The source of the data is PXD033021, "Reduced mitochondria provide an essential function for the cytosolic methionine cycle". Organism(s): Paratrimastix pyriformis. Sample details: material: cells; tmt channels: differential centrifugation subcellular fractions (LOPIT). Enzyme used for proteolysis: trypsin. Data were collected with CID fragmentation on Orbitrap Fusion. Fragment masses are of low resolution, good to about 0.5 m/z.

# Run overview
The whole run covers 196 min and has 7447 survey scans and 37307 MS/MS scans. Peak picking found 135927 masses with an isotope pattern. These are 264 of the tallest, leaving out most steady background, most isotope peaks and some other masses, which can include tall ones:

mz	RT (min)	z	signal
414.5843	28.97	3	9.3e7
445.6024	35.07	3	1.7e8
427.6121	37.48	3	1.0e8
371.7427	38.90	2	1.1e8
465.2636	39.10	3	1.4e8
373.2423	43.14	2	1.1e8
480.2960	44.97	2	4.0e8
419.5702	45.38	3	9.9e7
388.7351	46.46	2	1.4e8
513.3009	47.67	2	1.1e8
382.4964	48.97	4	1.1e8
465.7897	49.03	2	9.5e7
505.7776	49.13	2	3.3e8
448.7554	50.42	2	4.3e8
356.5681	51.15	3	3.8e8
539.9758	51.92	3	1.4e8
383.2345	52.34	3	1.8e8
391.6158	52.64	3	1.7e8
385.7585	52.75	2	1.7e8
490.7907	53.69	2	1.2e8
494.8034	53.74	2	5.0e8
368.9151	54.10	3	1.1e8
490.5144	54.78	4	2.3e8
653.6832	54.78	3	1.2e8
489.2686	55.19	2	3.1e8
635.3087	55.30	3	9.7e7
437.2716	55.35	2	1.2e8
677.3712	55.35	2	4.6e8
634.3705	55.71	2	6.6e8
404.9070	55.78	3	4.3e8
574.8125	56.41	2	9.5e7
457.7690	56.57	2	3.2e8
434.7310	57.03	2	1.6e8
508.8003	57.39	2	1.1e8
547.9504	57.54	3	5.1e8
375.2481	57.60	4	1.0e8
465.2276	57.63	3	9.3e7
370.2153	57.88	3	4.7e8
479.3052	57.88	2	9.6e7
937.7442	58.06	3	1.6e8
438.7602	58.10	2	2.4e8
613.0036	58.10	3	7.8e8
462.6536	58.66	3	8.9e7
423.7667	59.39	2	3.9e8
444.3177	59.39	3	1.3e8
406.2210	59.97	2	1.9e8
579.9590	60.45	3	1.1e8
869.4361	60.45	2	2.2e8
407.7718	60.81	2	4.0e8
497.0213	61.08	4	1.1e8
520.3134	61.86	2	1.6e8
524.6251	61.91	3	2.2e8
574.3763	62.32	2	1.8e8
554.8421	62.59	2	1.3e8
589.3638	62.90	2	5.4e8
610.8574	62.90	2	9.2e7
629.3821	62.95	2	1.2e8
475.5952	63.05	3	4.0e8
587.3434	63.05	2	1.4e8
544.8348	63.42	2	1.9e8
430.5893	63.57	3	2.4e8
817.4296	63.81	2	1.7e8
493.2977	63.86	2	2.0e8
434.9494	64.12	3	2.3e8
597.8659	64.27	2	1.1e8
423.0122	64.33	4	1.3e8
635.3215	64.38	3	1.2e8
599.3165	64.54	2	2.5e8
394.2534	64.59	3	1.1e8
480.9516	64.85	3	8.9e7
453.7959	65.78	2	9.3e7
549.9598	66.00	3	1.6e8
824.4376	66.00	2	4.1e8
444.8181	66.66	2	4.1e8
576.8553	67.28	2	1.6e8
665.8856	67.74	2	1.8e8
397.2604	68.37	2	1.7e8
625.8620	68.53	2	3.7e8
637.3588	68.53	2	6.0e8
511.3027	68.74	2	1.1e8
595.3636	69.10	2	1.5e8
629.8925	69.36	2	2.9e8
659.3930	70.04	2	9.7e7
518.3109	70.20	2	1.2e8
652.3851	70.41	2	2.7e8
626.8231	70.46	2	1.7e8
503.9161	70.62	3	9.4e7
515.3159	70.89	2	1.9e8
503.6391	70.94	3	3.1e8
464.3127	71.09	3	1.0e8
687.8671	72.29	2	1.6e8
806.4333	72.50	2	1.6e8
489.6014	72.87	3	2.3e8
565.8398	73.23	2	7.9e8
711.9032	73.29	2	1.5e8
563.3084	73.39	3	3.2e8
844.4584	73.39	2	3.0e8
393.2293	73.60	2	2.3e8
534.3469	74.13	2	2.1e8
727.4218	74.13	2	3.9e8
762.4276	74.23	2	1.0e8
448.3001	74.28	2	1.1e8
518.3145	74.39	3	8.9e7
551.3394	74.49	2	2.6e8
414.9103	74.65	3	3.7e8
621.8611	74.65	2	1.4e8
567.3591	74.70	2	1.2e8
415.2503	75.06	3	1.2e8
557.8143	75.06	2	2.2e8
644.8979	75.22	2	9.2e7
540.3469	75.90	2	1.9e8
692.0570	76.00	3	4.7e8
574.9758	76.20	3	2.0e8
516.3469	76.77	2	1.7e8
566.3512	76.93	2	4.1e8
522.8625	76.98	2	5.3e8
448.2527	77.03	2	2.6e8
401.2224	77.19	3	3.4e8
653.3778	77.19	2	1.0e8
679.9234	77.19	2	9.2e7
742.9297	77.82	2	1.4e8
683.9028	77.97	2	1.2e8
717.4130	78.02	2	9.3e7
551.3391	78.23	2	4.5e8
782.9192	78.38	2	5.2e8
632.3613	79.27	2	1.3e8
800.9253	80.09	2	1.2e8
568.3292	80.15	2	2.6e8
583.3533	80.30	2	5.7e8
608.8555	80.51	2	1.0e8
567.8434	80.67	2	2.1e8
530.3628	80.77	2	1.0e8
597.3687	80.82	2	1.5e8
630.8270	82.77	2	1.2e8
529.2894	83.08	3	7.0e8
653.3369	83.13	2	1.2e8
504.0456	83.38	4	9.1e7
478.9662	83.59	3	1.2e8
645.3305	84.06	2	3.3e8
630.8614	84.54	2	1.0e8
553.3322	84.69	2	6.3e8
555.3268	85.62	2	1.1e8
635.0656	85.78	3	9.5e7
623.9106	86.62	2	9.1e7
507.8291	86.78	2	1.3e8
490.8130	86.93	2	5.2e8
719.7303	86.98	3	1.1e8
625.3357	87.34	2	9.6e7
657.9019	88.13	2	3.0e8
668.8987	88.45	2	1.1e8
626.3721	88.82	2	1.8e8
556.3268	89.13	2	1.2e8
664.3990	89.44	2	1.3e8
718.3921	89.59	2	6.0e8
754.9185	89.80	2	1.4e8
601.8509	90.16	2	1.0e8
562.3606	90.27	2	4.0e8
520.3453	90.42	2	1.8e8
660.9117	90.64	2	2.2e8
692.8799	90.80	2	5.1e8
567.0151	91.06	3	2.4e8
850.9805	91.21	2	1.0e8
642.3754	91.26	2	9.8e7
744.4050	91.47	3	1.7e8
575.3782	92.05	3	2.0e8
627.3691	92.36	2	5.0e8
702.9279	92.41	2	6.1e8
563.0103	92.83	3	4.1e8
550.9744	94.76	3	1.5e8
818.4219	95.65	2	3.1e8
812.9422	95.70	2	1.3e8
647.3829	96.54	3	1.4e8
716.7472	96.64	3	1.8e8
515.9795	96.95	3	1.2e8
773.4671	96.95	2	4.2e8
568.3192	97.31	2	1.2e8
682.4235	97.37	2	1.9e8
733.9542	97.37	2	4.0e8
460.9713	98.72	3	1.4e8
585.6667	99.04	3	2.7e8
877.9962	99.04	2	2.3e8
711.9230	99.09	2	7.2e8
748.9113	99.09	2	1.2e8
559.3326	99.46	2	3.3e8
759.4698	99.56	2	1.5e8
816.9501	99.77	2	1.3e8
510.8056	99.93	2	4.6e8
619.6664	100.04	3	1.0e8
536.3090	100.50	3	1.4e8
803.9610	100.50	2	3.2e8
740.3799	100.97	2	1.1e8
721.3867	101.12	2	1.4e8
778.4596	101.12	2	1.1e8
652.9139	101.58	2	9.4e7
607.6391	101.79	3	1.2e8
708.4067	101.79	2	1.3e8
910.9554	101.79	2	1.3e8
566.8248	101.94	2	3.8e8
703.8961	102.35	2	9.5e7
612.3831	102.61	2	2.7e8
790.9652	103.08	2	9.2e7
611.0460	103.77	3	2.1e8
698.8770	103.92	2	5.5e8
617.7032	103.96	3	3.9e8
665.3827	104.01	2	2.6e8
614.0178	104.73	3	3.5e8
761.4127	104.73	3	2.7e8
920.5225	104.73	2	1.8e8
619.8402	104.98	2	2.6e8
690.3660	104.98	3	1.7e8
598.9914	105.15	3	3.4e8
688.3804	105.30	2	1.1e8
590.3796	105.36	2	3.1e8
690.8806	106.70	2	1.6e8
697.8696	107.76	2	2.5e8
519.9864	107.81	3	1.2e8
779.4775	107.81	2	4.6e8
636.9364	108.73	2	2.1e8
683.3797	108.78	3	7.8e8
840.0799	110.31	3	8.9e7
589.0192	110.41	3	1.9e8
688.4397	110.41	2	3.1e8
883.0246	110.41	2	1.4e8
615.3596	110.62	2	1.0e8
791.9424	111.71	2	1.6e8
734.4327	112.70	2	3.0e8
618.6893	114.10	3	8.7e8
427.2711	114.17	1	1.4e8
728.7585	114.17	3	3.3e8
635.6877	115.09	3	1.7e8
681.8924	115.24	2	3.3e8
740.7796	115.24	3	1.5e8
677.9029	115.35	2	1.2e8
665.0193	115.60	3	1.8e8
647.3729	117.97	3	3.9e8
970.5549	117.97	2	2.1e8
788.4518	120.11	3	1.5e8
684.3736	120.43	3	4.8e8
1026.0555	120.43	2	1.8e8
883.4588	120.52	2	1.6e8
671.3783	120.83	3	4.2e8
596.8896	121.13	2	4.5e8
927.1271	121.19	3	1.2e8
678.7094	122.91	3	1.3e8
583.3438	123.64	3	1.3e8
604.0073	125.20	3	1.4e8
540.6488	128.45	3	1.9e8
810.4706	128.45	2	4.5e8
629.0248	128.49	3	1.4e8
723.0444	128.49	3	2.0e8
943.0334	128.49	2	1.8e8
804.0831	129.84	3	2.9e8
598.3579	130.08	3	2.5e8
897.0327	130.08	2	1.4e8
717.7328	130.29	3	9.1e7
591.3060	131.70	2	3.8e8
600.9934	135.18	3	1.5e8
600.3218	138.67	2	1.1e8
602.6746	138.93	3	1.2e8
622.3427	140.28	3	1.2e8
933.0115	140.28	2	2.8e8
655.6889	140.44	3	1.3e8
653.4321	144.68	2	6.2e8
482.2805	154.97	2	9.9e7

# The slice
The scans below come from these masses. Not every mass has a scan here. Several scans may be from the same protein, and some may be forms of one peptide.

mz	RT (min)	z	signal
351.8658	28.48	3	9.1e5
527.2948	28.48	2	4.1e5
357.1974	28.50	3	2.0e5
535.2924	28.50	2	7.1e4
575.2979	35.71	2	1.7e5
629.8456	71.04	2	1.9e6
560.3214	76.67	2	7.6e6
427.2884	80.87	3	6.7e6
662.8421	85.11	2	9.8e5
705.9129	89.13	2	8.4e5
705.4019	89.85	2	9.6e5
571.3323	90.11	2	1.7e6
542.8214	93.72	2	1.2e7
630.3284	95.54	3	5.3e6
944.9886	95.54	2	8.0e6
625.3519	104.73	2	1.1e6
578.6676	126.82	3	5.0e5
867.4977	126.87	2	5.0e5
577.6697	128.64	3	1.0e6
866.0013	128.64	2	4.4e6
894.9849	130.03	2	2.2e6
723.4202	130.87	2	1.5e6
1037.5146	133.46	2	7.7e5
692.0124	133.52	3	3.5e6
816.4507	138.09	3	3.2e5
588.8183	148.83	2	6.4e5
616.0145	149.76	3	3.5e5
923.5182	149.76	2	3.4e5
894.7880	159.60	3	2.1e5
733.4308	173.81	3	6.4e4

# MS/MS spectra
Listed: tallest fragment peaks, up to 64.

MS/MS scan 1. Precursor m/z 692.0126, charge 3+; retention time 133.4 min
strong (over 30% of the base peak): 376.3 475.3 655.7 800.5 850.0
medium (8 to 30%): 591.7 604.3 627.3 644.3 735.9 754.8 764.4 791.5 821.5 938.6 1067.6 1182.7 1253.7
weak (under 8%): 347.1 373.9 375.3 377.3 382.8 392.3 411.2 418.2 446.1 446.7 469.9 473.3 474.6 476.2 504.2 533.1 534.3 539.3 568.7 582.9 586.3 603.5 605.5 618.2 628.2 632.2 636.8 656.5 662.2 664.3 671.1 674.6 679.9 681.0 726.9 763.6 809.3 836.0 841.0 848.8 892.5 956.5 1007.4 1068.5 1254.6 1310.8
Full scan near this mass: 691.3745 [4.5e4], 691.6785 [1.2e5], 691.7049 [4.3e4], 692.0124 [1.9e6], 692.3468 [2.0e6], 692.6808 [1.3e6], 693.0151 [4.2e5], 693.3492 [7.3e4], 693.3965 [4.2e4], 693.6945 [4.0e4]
Labelled peaks: y1 376.3 | y2 475.3 | y3 604.3 | y4 764.4 | y4 2+ 382.8 | y5 821.5 | y5 2+ 411.2 | y6 892.5 | y6 2+ 446.7 | y7 1007.4 | y7 2+ 504.2 | y8 2+ 568.7 | b4 644.3 | b5 791.5 | b6 938.6 | b7 1067.6 | b7 2+ 534.3 | b8 1182.7 | b8 2+ 591.7 | b9 1253.7 | b9 2+ 627.3 | b10 1310.8 | b10 2+ 655.7 | b11 2+ 735.9 | b12 2+ 800.5 | b13 2+ 850.0 | b8-H2O 2+ 582.9 | y1 13C 377.3 | y2 13C 476.2 | y3 13C 605.5 | b7 13C 1068.5 | b9 13C 1254.6
Peptide call: [TMT6plex]-DLGEFFEDAGC[Carbamidomethyl]EVK[TMT6plex] (very high)
From: RRM domain-containing protein (PAPYR_2033, A0ABQ8UUN9)

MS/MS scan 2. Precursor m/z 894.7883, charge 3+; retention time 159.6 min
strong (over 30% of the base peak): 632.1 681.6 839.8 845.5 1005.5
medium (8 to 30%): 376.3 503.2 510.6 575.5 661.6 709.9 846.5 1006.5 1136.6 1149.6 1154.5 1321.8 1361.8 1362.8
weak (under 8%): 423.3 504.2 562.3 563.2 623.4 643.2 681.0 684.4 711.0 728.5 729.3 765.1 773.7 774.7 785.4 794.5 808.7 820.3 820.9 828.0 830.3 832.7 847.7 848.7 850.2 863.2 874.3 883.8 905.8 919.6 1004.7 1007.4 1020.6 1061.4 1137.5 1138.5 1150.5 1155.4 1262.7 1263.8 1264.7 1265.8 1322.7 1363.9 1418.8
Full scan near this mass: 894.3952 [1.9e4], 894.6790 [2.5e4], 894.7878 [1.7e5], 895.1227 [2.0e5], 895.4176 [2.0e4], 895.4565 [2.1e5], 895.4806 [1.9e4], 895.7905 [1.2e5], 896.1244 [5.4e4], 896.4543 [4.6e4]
Labelled peaks: y1 376.3 | y2 562.3 | y4 845.5 | y4 2+ 423.3 | y5 1005.5 | y5 2+ 503.2 | y6 1136.6 | y8 1321.8 | y8 2+ 661.6 | b4 728.5 | b6 1020.6 | b7 1149.6 | b7 2+ 575.5 | b8 1262.7 | b8 2+ 632.1 | b9 1361.8 | b9 2+ 681.6 | b10 1418.8 | b10 2+ 709.9 | b12 2+ 839.8 | b13 2+ 919.6 | b16 2+ 1154.5 | b4 13C 729.3 | y4 13C 846.5 | y5 13C 1006.5 | y6 13C 1137.5 | b7 13C 1150.5 | y8 13C 1322.7 | b9 13C 1362.8
Peptide call: [TMT6plex]-LEQQYEELVGQMC[Carbamidomethyl]PWWK[TMT6plex] (very high)
From: Uncharacterized protein (PAPYR_6547, A0ABQ8UF06)

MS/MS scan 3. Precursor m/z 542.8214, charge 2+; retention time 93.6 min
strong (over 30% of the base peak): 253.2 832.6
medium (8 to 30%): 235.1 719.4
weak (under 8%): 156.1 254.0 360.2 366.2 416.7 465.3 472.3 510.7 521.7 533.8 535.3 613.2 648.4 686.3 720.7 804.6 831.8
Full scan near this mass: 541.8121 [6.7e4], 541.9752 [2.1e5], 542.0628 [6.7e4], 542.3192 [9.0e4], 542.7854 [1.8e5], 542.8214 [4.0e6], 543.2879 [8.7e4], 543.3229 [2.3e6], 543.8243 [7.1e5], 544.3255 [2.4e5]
Labelled peaks: y1 156.1 | y2 253.2 | b3 535.3 | b4 648.4 | b5 719.4 | b6 832.6 | y2-H2O 235.1 | a6 804.6 | prec-H2O 2+ 533.8
Peptide call: [TMT6plex]-YAAIAIPH (very high)
From: Vacuolar protein sorting-associated protein 35 (PAPYR_12477, A0ABQ8U1U7)

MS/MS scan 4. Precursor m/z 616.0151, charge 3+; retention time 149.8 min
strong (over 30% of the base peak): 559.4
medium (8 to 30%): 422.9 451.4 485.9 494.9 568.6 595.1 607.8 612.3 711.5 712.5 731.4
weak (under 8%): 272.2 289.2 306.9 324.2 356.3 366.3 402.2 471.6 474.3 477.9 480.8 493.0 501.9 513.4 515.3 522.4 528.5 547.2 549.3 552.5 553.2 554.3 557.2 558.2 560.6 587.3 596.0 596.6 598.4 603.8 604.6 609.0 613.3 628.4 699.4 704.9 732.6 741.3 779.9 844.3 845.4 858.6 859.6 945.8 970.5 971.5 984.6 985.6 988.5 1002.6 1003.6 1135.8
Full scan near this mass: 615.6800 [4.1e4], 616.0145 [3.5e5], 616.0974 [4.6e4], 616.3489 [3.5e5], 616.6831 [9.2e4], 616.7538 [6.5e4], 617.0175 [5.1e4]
Labelled peaks: y2 289.2 | y3 402.2 | y4 515.3 | y5 612.3 | y6 711.5 | y7 858.6 | y9 1002.6 | y9 2+ 501.9 | b3 547.2 | b5 731.4 | b6 2+ 422.9 | b7 2+ 451.4 | b8 988.5 | b8 2+ 494.9 | b9 2+ 568.6 | y2-NH3 272.2 | b8-H2O 970.5 | b8-H2O 2+ 485.9 | b9-H2O 2+ 559.4 | y5 13C 613.3 | y6 13C 712.5 | b5 13C 732.6
Peptide call: [TMT6plex]-DSDAILGSFVPLINR (very high)
From: Uncharacterized protein (PAPYR_6547, A0ABQ8UF06)

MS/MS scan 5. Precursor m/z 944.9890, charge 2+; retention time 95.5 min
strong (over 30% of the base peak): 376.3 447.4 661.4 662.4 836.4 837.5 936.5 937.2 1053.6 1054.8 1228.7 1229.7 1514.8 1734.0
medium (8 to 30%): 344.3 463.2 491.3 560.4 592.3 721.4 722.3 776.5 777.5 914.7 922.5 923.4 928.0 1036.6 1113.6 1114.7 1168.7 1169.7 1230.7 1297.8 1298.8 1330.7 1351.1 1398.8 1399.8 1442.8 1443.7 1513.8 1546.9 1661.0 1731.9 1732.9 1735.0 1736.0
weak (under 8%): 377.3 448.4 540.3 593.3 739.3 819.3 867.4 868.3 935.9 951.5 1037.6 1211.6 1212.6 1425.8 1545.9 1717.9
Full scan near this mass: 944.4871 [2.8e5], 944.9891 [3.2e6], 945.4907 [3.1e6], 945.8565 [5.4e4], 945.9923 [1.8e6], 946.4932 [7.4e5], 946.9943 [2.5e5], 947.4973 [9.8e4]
Labelled peaks: y1 376.3 | y2 447.4 | y3 560.4 | y4 661.4 | y5 776.5 | y7 1053.6 | y8 1168.7 | y9 1297.8 | y10 1398.8 | y11 1545.9 | b1 344.3 | b2 491.3 | b3 592.3 | b4 721.4 | b5 836.4 | b7 1113.6 | b8 1228.7 | b10 1442.8 | b11 1513.8 | y7-NH3 1036.6 | b5-NH3 819.3 | b8-NH3 1211.6 | b10-NH3 1425.8 | a2 463.2 | y6-NH3 or a6 922.5 | prec-H2O 2+ 935.9 | y1 13C 377.3 | y2 13C 448.4 | y4 13C 662.4 | b4 13C 722.3 | y5 13C 777.5 | b5 13C 837.5 | y7-NH3 13C 1037.6
Peptide call: [TMT6plex]-NFTEDNYDTLAK[TMT6plex] (very high)
From: Vacuolar protein sorting-associated protein 35 (PAPYR_12477, A0ABQ8U1U7)

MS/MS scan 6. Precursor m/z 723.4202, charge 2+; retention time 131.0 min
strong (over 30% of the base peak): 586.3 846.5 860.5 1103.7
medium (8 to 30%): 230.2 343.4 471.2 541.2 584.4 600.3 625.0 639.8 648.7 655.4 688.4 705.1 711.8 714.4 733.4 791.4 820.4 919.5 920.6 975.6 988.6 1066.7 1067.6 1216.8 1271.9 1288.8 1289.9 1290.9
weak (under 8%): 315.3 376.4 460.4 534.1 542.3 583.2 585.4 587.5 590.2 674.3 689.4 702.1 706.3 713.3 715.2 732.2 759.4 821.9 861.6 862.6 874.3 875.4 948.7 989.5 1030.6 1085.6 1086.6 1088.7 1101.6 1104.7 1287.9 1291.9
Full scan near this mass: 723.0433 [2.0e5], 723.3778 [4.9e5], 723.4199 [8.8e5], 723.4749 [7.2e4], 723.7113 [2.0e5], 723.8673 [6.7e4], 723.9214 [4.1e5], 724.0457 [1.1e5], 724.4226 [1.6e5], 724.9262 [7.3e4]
Labelled peaks: y6 600.3 | y7 713.3 | y8 860.5 | y9 975.6 | y10 1103.7 | b1 343.4 | b2 471.2 | b3 586.3 | b4 733.4 | b5 846.5 | b7 1030.6 | b10 1271.9 | y10-H2O 1085.6 | y10-NH3 1086.6 | a1 315.3 | prec-H2O 2+ 714.4 | y8 13C 861.6 | y10 13C 1104.7
Peptide call: [TMT6plex]-IQDFLPSLGAR (very high)
From: Uncharacterized protein (PAPYR_6547, A0ABQ8UF06)

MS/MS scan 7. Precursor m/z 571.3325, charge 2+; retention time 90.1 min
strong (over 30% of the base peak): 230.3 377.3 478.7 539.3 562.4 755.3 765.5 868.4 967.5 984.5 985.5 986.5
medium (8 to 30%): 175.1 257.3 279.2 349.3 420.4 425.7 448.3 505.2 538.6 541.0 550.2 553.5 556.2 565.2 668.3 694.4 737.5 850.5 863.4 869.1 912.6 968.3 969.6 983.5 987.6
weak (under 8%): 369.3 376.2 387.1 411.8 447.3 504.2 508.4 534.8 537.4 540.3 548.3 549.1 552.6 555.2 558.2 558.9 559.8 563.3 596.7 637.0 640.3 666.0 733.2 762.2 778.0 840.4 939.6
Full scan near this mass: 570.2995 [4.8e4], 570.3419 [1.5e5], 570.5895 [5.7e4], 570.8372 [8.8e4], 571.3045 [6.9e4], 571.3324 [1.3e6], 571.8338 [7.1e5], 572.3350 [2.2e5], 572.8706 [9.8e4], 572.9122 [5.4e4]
Labelled peaks: y1 175.1 | y3 387.1 | y6 694.4 | y7 765.5 | b1 377.3 | b2 448.3 | b3 505.2 | b4 668.3 | b5 755.3 | b6 868.4 | b7 967.5 | y3-H2O 369.3 | b5-H2O 737.5 | b6-H2O 850.5 | a1 349.3 | a2 420.4 | a6 840.4 | a7 939.6 | prec-H2O 2+ 562.4 | b7 13C 968.3
Peptide call: [TMT6plex]-FAGYSIVR (very high)
From: Ubiquitin thioesterase OTU1 (PAPYR_8426, A0ABQ8UAQ2)

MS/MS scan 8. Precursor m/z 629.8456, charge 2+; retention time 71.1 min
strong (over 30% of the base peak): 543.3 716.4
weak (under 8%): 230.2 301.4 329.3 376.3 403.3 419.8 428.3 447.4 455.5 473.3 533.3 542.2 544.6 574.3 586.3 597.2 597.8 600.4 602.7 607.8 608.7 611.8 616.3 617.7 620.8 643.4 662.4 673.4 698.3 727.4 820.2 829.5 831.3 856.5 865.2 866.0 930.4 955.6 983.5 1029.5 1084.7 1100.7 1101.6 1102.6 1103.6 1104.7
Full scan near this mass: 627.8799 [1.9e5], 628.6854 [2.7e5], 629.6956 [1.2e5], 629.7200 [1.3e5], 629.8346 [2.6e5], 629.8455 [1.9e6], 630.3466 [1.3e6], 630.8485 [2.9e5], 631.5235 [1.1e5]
Labelled peaks: y3 403.3 | y6 716.4 | y8 930.4 | b1 329.3 | b2 428.3 | b3 543.3 | b5 727.4 | b6 856.5 | b7 955.6 | b8 1084.7 | prec-H2O 2+ 620.8
Peptide call: [TMT6plex]-VVDPSEVER (very high)
From: Uncharacterized protein (PAPYR_6547, A0ABQ8UF06)

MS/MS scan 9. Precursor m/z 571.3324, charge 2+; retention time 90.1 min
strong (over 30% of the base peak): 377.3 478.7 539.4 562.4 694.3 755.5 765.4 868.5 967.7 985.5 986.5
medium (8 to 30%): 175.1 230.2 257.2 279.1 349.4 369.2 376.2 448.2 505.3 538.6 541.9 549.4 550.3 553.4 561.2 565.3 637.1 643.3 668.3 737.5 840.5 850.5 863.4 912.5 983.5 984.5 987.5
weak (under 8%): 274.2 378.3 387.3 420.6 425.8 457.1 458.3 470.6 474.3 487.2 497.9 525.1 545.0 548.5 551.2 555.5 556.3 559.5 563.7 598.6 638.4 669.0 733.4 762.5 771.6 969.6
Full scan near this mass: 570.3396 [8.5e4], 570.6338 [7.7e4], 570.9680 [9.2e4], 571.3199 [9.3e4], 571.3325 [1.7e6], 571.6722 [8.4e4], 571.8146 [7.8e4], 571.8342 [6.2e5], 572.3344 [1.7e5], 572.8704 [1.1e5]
The same precursor as scan 7 and at about the same time. The peaks in common include scan 7's b4, b5, b6, b7, y1, y3, y6 and y7.
Labelled peaks: y1 175.1 | y2 274.2 | y3 387.3 | y4 474.3 | y5 637.1 | y6 694.3 | y7 765.4 | b1 377.3 | b2 448.2 | b3 505.3 | b4 668.3 | b5 755.5 | b6 868.5 | b7 967.7 | y2-NH3 257.2 | y3-H2O 369.2 | b3-H2O 487.2 | b5-H2O 737.5 | b6-H2O 850.5 | a1 349.4 | a6 840.5 | prec-H2O 2+ 562.4 | b1 13C 378.3
Peptide call: [TMT6plex]-FAGYSIVR (very high)
From: Ubiquitin thioesterase OTU1 (PAPYR_8426, A0ABQ8UAQ2)

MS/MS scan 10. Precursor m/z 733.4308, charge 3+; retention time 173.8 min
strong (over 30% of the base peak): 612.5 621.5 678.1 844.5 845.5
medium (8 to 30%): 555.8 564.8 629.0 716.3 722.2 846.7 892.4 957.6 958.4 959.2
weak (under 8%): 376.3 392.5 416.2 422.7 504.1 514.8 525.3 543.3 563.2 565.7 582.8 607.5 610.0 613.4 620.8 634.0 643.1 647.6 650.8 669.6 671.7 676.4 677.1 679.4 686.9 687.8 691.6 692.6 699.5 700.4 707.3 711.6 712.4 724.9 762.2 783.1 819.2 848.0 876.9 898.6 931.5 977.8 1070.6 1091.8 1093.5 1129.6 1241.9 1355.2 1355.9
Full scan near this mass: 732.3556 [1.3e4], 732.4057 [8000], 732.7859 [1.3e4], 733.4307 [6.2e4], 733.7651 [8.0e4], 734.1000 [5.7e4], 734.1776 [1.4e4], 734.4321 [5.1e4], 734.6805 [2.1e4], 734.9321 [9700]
Labelled peaks: y4 416.2 | y5 563.2 | y6 676.4 | y8 844.5 | y9 957.6 | y10 1070.6 | b9 2+ 564.8 | b10 1241.9 | b10 2+ 621.5 | b11 2+ 678.1 | b15 2+ 892.4 | b9-H2O 2+ 555.8 | b10-H2O 2+ 612.5 | y8 13C 845.5 | y9 13C 958.4
Peptide call: [TMT6plex]-GVGLQVDETILPALFGIAR (high)
From: Uncharacterized protein (PAPYR_5841, A0ABQ8UJP6)

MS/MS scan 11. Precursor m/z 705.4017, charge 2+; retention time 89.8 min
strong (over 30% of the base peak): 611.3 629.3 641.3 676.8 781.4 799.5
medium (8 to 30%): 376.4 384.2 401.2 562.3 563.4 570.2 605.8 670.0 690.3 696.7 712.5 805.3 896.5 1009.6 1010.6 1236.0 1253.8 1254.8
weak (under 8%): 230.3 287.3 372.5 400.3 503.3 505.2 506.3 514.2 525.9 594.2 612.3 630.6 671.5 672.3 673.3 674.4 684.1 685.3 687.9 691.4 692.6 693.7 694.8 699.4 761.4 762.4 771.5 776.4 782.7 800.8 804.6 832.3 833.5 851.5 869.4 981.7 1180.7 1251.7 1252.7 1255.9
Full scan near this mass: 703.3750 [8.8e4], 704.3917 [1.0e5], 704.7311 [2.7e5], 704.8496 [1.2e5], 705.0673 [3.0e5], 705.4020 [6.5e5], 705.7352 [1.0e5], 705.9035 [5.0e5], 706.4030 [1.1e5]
Labelled peaks: y3 401.2 | y5 611.3 | y7 781.4 | y9 1010.6 | y10 2+ 562.3 | b1 287.3 | b2 400.3 | b4 629.3 | b6 799.5 | b8 1009.6 | y3-NH3 384.2 | y5-NH3 594.2 | a6 771.5 | a8 981.7 | y8 or b7 896.5
Peptide call: [TMT6plex]-GLNDAVPIPER (very high)
From: Uncharacterized protein (PAPYR_6547, A0ABQ8UF06)

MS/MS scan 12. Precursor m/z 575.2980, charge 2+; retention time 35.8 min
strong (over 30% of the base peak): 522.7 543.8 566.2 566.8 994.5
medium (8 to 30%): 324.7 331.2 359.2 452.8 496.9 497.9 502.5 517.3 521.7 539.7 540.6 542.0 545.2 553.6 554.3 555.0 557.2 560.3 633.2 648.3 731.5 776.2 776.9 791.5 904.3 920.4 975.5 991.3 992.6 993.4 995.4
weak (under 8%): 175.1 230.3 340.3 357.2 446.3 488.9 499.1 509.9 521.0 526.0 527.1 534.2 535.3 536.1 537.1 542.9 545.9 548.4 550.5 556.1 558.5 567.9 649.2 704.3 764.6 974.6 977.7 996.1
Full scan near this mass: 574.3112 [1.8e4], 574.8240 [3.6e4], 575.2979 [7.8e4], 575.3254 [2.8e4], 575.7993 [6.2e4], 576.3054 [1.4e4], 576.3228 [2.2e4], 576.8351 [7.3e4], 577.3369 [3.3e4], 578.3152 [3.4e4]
Labelled peaks: y1 175.1 | y5 633.2 | y6 704.3 | y7 791.5 | b1 359.2 | b2 446.3 | b3 517.3 | b4 648.3 | b5 776.2 | b6 904.3 | b7 975.5 | y3-NH3 357.2 | a1 331.2 | prec-H2O 2+ 566.2 | b4 13C 649.2
Peptide call: [TMT6plex]-ESAMQQAR (very high)
From: Ubiquitin thioesterase OTU1 (PAPYR_8426, A0ABQ8UAQ2)

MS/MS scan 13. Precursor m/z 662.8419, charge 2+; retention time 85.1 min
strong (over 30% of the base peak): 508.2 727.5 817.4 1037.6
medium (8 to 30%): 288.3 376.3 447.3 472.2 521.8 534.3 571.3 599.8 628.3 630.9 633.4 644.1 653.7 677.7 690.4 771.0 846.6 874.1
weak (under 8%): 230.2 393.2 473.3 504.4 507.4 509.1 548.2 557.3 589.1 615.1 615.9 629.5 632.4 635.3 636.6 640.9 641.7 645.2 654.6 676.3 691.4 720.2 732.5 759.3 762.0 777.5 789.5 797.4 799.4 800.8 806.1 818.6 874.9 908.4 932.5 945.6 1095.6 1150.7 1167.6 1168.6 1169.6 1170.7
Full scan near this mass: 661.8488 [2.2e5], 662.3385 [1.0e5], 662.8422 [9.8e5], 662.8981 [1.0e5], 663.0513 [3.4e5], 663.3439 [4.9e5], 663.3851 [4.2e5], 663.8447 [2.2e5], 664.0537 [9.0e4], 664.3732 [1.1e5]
Labelled peaks: y2 288.3 | y7 817.4 | y8 932.5 | b1 393.2 | b2 508.2 | b4 676.3 | b5 777.5 | b6 908.4 | b7 1037.6 | b8 1150.7 | y5-NH3 632.4 | y7-H2O 799.4 | b5-H2O 759.3 | prec-H2O 2+ 653.7 | b2 13C 509.1 | y7 13C 818.6
Peptide call: [TMT6plex]-YDPATMEIR (very high)
From: Uncharacterized protein (PAPYR_5841, A0ABQ8UJP6)

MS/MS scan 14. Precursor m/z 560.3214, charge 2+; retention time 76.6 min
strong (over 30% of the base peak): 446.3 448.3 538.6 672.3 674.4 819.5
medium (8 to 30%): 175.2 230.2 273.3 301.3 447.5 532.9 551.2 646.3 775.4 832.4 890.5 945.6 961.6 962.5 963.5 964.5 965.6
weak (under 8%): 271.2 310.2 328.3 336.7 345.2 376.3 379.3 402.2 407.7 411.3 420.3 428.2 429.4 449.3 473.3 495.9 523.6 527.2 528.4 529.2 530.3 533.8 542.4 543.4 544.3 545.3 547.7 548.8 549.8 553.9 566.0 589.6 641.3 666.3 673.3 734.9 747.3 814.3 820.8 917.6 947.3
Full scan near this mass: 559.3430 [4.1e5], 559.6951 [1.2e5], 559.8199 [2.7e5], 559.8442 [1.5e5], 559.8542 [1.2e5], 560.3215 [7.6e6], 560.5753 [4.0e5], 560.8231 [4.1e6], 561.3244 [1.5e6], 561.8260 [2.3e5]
Labelled peaks: y1 175.2 | y3 345.2 | y4 446.3 | y6 672.3 | y7 819.5 | b1 301.3 | b2 448.3 | b3 545.3 | b4 674.4 | b5 775.4 | b6 832.4 | b7 945.6 | y2-NH3 271.2 | a1 273.3 | a2 420.3 | a4 646.3 | prec-H2O 2+ 551.2 | y4 13C 447.5 | b2 13C 449.3 | y6 13C 673.3
Peptide call: [TMT6plex]-AFPETGLR (very high)
From: Vacuolar protein sorting-associated protein 35 (PAPYR_12477, A0ABQ8U1U7)

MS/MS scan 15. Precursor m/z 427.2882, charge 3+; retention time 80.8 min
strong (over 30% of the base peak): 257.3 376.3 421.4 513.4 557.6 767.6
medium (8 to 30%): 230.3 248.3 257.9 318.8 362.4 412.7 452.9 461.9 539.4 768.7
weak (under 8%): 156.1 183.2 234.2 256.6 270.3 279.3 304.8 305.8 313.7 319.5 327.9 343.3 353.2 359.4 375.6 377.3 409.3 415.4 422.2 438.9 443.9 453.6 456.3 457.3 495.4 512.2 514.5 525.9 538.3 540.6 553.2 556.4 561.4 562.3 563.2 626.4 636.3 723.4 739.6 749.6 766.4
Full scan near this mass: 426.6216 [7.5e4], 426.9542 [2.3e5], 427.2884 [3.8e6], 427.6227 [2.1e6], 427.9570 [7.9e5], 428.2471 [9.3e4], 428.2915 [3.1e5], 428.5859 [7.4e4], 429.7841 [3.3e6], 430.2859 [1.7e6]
Labelled peaks: y1 376.3 | y2 513.4 | y2 2+ 257.3 | y3 626.4 | y4 723.4 | y4 2+ 362.4 | y5 2+ 412.7 | b1 343.3 | b2 456.3 | b3 557.6 | b4 2+ 327.9 | b5 767.6 | b6 2+ 452.9 | y2-H2O 495.4 | b3-H2O 539.4 | b4-H2O 2+ 318.8 | prec-H2O 3+ 421.4 | y1 13C 377.3 | b2 13C 457.3 | y2 13C 514.5 | b5 13C 768.7
Peptide call: [TMT6plex]-LLTPIHK[TMT6plex] (very high)
From: Vacuolar protein sorting-associated protein 35 (PAPYR_12477, A0ABQ8U1U7)

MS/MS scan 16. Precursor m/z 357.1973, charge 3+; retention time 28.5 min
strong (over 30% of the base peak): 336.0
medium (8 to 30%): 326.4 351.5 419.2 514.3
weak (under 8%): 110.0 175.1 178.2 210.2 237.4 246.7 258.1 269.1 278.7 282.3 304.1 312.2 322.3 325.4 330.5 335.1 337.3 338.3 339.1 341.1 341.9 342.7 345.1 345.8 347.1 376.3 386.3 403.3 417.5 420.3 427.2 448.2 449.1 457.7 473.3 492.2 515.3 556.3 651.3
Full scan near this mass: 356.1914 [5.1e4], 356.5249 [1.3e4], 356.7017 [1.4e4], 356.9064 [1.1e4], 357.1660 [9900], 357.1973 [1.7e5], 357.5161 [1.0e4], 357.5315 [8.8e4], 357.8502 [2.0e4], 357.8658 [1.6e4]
Labelled peaks: y1 175.1 | y3 419.2 | y3 2+ 210.2 | y4 556.3 | y4 2+ 278.7 | b2 386.3 | b3 514.3 | b4 651.3 | b4 2+ 326.4 | prec-H2O 3+ 351.5 | immonium H 110.0 | y3 13C 420.3 | b3 13C 515.3
Peptide call: [TMT6plex]-GVQHPM[Oxidation]R (high)
From: Vacuolar protein sorting-associated protein 35 (PAPYR_12477, A0ABQ8U1U7)

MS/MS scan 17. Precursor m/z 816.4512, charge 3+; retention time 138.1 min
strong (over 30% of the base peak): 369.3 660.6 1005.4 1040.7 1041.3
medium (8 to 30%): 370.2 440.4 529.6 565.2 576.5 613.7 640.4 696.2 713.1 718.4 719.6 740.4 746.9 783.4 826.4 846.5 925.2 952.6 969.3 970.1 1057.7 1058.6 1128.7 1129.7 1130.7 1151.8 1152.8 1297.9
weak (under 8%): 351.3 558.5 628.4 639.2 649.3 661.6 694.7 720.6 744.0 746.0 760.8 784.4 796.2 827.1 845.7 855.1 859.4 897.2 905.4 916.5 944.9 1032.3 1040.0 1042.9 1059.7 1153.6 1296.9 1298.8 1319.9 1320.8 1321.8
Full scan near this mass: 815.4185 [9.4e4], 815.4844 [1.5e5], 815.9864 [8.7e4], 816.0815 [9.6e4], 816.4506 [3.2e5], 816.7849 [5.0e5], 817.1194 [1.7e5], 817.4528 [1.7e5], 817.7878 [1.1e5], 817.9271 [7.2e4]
Labelled peaks: y3 369.3 | y4 440.4 | y8 740.4 | y13 1151.8 | y13 2+ 576.5 | y15 1319.9 | y15 2+ 660.6 | y16 2+ 696.2 | b4 718.4 | b7 1057.7 | b7 2+ 529.6 | b8 1128.7 | b10 1296.9 | b18 2+ 969.3 | y3-H2O 351.3 | b15-H2O 2+ 845.7 | y3 13C 370.2 | y15 13C 1320.8
Peptide call: [TMT6plex]-MIMLPLEAPAPAATATGAAAPPR (high)
From: Vacuolar protein sorting-associated protein 35 (PAPYR_12477, A0ABQ8U1U7)

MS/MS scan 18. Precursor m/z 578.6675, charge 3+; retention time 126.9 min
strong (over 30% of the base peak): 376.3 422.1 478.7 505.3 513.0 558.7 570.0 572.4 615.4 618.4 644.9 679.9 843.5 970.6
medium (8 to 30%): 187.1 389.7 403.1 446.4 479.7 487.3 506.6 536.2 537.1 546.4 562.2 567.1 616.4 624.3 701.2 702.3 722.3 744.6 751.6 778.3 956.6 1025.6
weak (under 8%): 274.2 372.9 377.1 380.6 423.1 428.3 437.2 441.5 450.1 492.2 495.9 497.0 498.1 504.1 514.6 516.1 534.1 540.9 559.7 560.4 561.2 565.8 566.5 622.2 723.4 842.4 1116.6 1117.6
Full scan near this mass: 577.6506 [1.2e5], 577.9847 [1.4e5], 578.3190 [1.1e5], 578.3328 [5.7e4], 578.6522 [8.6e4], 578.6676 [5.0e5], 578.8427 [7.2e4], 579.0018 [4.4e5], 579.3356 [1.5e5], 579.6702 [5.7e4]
Labelled peaks: y1 376.3 | y2 505.3 | y3 618.4 | y4 778.3 | y4 2+ 389.7 | y5 2+ 446.4 | y6 2+ 495.9 | b5 744.6 | b5 2+ 372.9 | b6 843.5 | b6 2+ 422.1 | b7 956.6 | b7 2+ 478.7 | b8 1116.6 | b8 2+ 558.7 | b9 2+ 615.4 | b10 2+ 679.9 | y5-H2O 2+ 437.2 | b2-NH3 428.3 | y1 13C 377.1 | b8 13C 1117.6
Peptide call: [TMT6plex]-NTLADVLC[Carbamidomethyl]LEK[TMT6plex] (very high)
From: Vacuolar protein sorting-associated protein 35 (PAPYR_12477, A0ABQ8U1U7)

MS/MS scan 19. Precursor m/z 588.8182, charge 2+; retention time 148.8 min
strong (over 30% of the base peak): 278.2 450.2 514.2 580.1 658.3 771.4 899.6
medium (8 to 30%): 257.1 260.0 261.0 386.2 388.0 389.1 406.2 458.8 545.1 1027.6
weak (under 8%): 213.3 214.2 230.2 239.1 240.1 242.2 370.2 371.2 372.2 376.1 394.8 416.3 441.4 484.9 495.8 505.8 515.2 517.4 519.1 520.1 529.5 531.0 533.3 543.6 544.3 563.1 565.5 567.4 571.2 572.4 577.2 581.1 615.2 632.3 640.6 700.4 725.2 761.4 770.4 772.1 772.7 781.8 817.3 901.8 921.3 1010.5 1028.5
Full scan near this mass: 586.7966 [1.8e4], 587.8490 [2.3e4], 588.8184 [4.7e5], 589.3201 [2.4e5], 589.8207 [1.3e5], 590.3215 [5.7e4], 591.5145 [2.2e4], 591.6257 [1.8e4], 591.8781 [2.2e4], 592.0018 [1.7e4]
Labelled peaks: y2 278.2 | y3 406.2 | y4 519.1 | y5 632.3 | y6 761.4 | b1 416.3 | b2 545.1 | b3 658.3 | b4 771.4 | b5 899.6 | b6 1027.6 | y2-H2O 260.0 | y3-NH3 389.1 | b6-NH3 1010.5 | y3-H2O or a1 388.0 | prec-H2O 2+ 580.1 | y4 13C 520.1 | b6 13C 1028.5
Peptide call: [TMT6plex]-WELLQQM (very high)
From: Keratin, type II cytoskeletal 2 epidermal (KRT2, P35908, Homo sapiens) (or a close relative), a common contaminant

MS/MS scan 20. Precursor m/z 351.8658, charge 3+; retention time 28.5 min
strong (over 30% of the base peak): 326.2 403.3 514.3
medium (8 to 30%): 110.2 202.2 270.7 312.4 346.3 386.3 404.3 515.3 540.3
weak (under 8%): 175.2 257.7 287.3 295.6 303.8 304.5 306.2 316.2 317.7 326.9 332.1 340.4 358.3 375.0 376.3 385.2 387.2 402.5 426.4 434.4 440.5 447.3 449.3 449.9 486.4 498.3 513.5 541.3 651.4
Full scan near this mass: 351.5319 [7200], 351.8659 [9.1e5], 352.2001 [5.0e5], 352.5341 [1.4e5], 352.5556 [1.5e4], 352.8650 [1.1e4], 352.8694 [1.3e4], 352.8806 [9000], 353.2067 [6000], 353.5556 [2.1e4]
Compared with scan 16, the neutral mass is about 15.99 Da lighter. The peaks in common include scan 16's b2, b3, b4, b4 2+ and y1. Shifted by that mass, divided by the ion's charge: scan 16's y3 to 403.3, y3 2+ to 202.2, y4 to 540.3, y4 2+ to 270.7.
Labelled peaks: y1 175.2 | y2 306.2 | y3 403.3 | y3 2+ 202.2 | y4 540.3 | y4 2+ 270.7 | b2 386.3 | b3 514.3 | b4 651.4 | b4 2+ 326.2 | b6 2+ 440.5 | y3-H2O 385.2 | prec-H2O 3+ 346.3 | immonium H 110.2 | b2 13C 387.2 | y3 13C 404.3 | b3 13C 515.3 | y4 13C 541.3
Peptide call: [TMT6plex]-GVQHPMR (very high)
From: Vacuolar protein sorting-associated protein 35 (PAPYR_12477, A0ABQ8U1U7)

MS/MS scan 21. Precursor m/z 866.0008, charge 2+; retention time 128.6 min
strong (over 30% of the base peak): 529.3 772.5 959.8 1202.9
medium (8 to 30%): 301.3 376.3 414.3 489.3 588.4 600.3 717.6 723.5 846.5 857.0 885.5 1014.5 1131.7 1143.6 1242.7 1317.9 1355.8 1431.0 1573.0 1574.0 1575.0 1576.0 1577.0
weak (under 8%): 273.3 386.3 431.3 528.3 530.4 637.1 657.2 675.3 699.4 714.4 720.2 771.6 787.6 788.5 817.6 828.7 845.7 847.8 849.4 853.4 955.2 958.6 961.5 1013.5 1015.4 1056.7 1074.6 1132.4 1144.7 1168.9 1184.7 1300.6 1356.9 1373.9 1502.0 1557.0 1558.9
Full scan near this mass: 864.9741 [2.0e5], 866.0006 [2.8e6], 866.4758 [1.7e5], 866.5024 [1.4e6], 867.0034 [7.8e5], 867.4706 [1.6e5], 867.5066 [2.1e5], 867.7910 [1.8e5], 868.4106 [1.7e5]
Labelled peaks: y1 376.3 | y2 489.3 | y3 588.4 | y4 717.6 | y5 846.5 | y6 959.8 | y7 1074.6 | y8 1131.7 | y9 1202.9 | y10 1317.9 | y11 1431.0 | b1 301.3 | b2 414.3 | b3 529.3 | b4 600.3 | b6 772.5 | b7 885.5 | b8 1014.5 | b9 1143.6 | b10 1242.7 | b11 1355.8 | y5-H2O 828.7 | y7-H2O 1056.7 | y9-H2O 1184.7 | a1 273.3 | a2 386.3 | prec-H2O 2+ 857.0 | b3 13C 530.4 | b8 13C 1015.4 | b9 13C 1144.7 | b11 13C 1356.9
Peptide call: [TMT6plex]-AIDAGDLEEVLK[TMT6plex] (very high)
From: Vacuolar protein sorting-associated protein 35 (PAPYR_12477, A0ABQ8U1U7)

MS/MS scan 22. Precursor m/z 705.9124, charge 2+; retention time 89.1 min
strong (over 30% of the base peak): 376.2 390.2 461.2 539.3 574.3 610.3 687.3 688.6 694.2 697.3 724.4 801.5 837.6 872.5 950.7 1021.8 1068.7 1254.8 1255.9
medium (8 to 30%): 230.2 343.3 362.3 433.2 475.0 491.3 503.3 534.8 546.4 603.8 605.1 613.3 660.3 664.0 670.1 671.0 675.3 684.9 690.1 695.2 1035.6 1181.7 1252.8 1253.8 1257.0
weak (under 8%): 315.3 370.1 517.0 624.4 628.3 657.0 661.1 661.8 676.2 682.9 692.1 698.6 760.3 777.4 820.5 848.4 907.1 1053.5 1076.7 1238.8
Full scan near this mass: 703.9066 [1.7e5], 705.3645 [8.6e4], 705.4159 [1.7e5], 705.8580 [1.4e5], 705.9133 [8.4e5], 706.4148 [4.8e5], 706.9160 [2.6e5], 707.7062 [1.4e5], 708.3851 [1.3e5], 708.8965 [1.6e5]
Labelled peaks: y1 376.2 | y2 539.3 | y3 610.3 | y4 724.4 | y5 837.6 | y6 950.7 | y7 1021.8 | b1 390.2 | b2 461.2 | b3 574.3 | b4 687.3 | b5 801.5 | b6 872.5 | b7 1035.6 | y5-NH3 820.5 | a1 362.3 | a2 433.2 | a3 546.4 | prec-H2O 2+ 697.3
Peptide call: [TMT6plex]-C[Carbamidomethyl]AILNAYK[TMT6plex] (very high)
From: Uncharacterized protein (PAPYR_6547, A0ABQ8UF06)

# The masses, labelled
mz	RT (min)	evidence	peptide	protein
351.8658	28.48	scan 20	[TMT6plex]-GVQHPMR	Vacuolar protein sorting-associated protein 35 (A0ABQ8U1U7)
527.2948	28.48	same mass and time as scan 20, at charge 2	[TMT6plex]-GVQHPMR	Vacuolar protein sorting-associated protein 35 (A0ABQ8U1U7)
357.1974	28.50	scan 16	[TMT6plex]-GVQHPM[Oxidation]R	Vacuolar protein sorting-associated protein 35 (A0ABQ8U1U7)
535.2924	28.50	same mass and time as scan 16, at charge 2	[TMT6plex]-GVQHPM[Oxidation]R	Vacuolar protein sorting-associated protein 35 (A0ABQ8U1U7)
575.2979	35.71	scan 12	[TMT6plex]-ESAMQQAR	Ubiquitin thioesterase OTU1 (A0ABQ8UAQ2)
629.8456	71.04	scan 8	[TMT6plex]-VVDPSEVER	Uncharacterized protein (A0ABQ8UF06)
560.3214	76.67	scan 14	[TMT6plex]-AFPETGLR	Vacuolar protein sorting-associated protein 35 (A0ABQ8U1U7)
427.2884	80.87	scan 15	[TMT6plex]-LLTPIHK[TMT6plex]	Vacuolar protein sorting-associated protein 35 (A0ABQ8U1U7)
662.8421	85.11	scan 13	[TMT6plex]-YDPATMEIR	Uncharacterized protein (A0ABQ8UJP6)
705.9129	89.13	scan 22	[TMT6plex]-C[Carbamidomethyl]AILNAYK[TMT6plex]	Uncharacterized protein (A0ABQ8UF06)
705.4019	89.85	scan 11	[TMT6plex]-GLNDAVPIPER	Uncharacterized protein (A0ABQ8UF06)
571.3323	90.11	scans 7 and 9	[TMT6plex]-FAGYSIVR	Ubiquitin thioesterase OTU1 (A0ABQ8UAQ2)
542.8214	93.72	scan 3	[TMT6plex]-YAAIAIPH	Vacuolar protein sorting-associated protein 35 (A0ABQ8U1U7)
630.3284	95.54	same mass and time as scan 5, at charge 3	[TMT6plex]-NFTEDNYDTLAK[TMT6plex]	Vacuolar protein sorting-associated protein 35 (A0ABQ8U1U7)
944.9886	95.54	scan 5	[TMT6plex]-NFTEDNYDTLAK[TMT6plex]	Vacuolar protein sorting-associated protein 35 (A0ABQ8U1U7)
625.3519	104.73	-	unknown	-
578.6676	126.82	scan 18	[TMT6plex]-NTLADVLC[Carbamidomethyl]LEK[TMT6plex]	Vacuolar protein sorting-associated protein 35 (A0ABQ8U1U7)
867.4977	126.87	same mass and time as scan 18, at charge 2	[TMT6plex]-NTLADVLC[Carbamidomethyl]LEK[TMT6plex]	Vacuolar protein sorting-associated protein 35 (A0ABQ8U1U7)
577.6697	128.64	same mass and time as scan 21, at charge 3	[TMT6plex]-AIDAGDLEEVLK[TMT6plex]	Vacuolar protein sorting-associated protein 35 (A0ABQ8U1U7)
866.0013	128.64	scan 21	[TMT6plex]-AIDAGDLEEVLK[TMT6plex]	Vacuolar protein sorting-associated protein 35 (A0ABQ8U1U7)
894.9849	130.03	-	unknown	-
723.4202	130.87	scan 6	[TMT6plex]-IQDFLPSLGAR	Uncharacterized protein (A0ABQ8UF06)
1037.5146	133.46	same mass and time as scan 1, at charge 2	[TMT6plex]-DLGEFFEDAGC[Carbamidomethyl]EVK[TMT6plex]	RRM domain-containing protein (A0ABQ8UUN9)
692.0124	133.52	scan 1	[TMT6plex]-DLGEFFEDAGC[Carbamidomethyl]EVK[TMT6plex]	RRM domain-containing protein (A0ABQ8UUN9)
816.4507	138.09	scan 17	[TMT6plex]-MIMLPLEAPAPAATATGAAAPPR	Vacuolar protein sorting-associated protein 35 (A0ABQ8U1U7)
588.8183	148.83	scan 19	[TMT6plex]-WELLQQM	KRT2 of Homo sapiens (or a close relative), a contaminant
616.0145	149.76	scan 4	[TMT6plex]-DSDAILGSFVPLINR	Uncharacterized protein (A0ABQ8UF06)
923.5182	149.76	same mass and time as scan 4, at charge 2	[TMT6plex]-DSDAILGSFVPLINR	Uncharacterized protein (A0ABQ8UF06)
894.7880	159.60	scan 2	[TMT6plex]-LEQQYEELVGQMC[Carbamidomethyl]PWWK[TMT6plex]	Uncharacterized protein (A0ABQ8UF06)
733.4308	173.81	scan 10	[TMT6plex]-GVGLQVDETILPALFGIAR	Uncharacterized protein (A0ABQ8UJP6)

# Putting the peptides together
- Scans 2, 4, 6, 8, 11 and 22: 6 peptides of Uncharacterized protein (PAPYR_6547, A0ABQ8UF06). These scans cover residues 9-27, 114-128, 210-226, 1124-1132 and 1146-1156 of its 1168 residues.
- Scans 3, 5, 14, 15, 16, 17, 18, 20 and 21: 8 peptides of Vacuolar protein sorting-associated protein 35 (PAPYR_12477, A0ABQ8U1U7). These scans cover residues 47-58, 153-159, 412-445, 452-458, 609-616, 671-682 and 827-834 of its 834 residues.
- Scans 7, 9 and 12: 2 peptides of Ubiquitin thioesterase OTU1 (PAPYR_8426, A0ABQ8UAQ2). These scans cover residues 801-808 and 960-967 of its 1014 residues.
- Scans 10 and 13: 2 peptides of Uncharacterized protein (PAPYR_5841, A0ABQ8UJP6). These scans cover residues 617-625 and 631-649 of its 664 residues.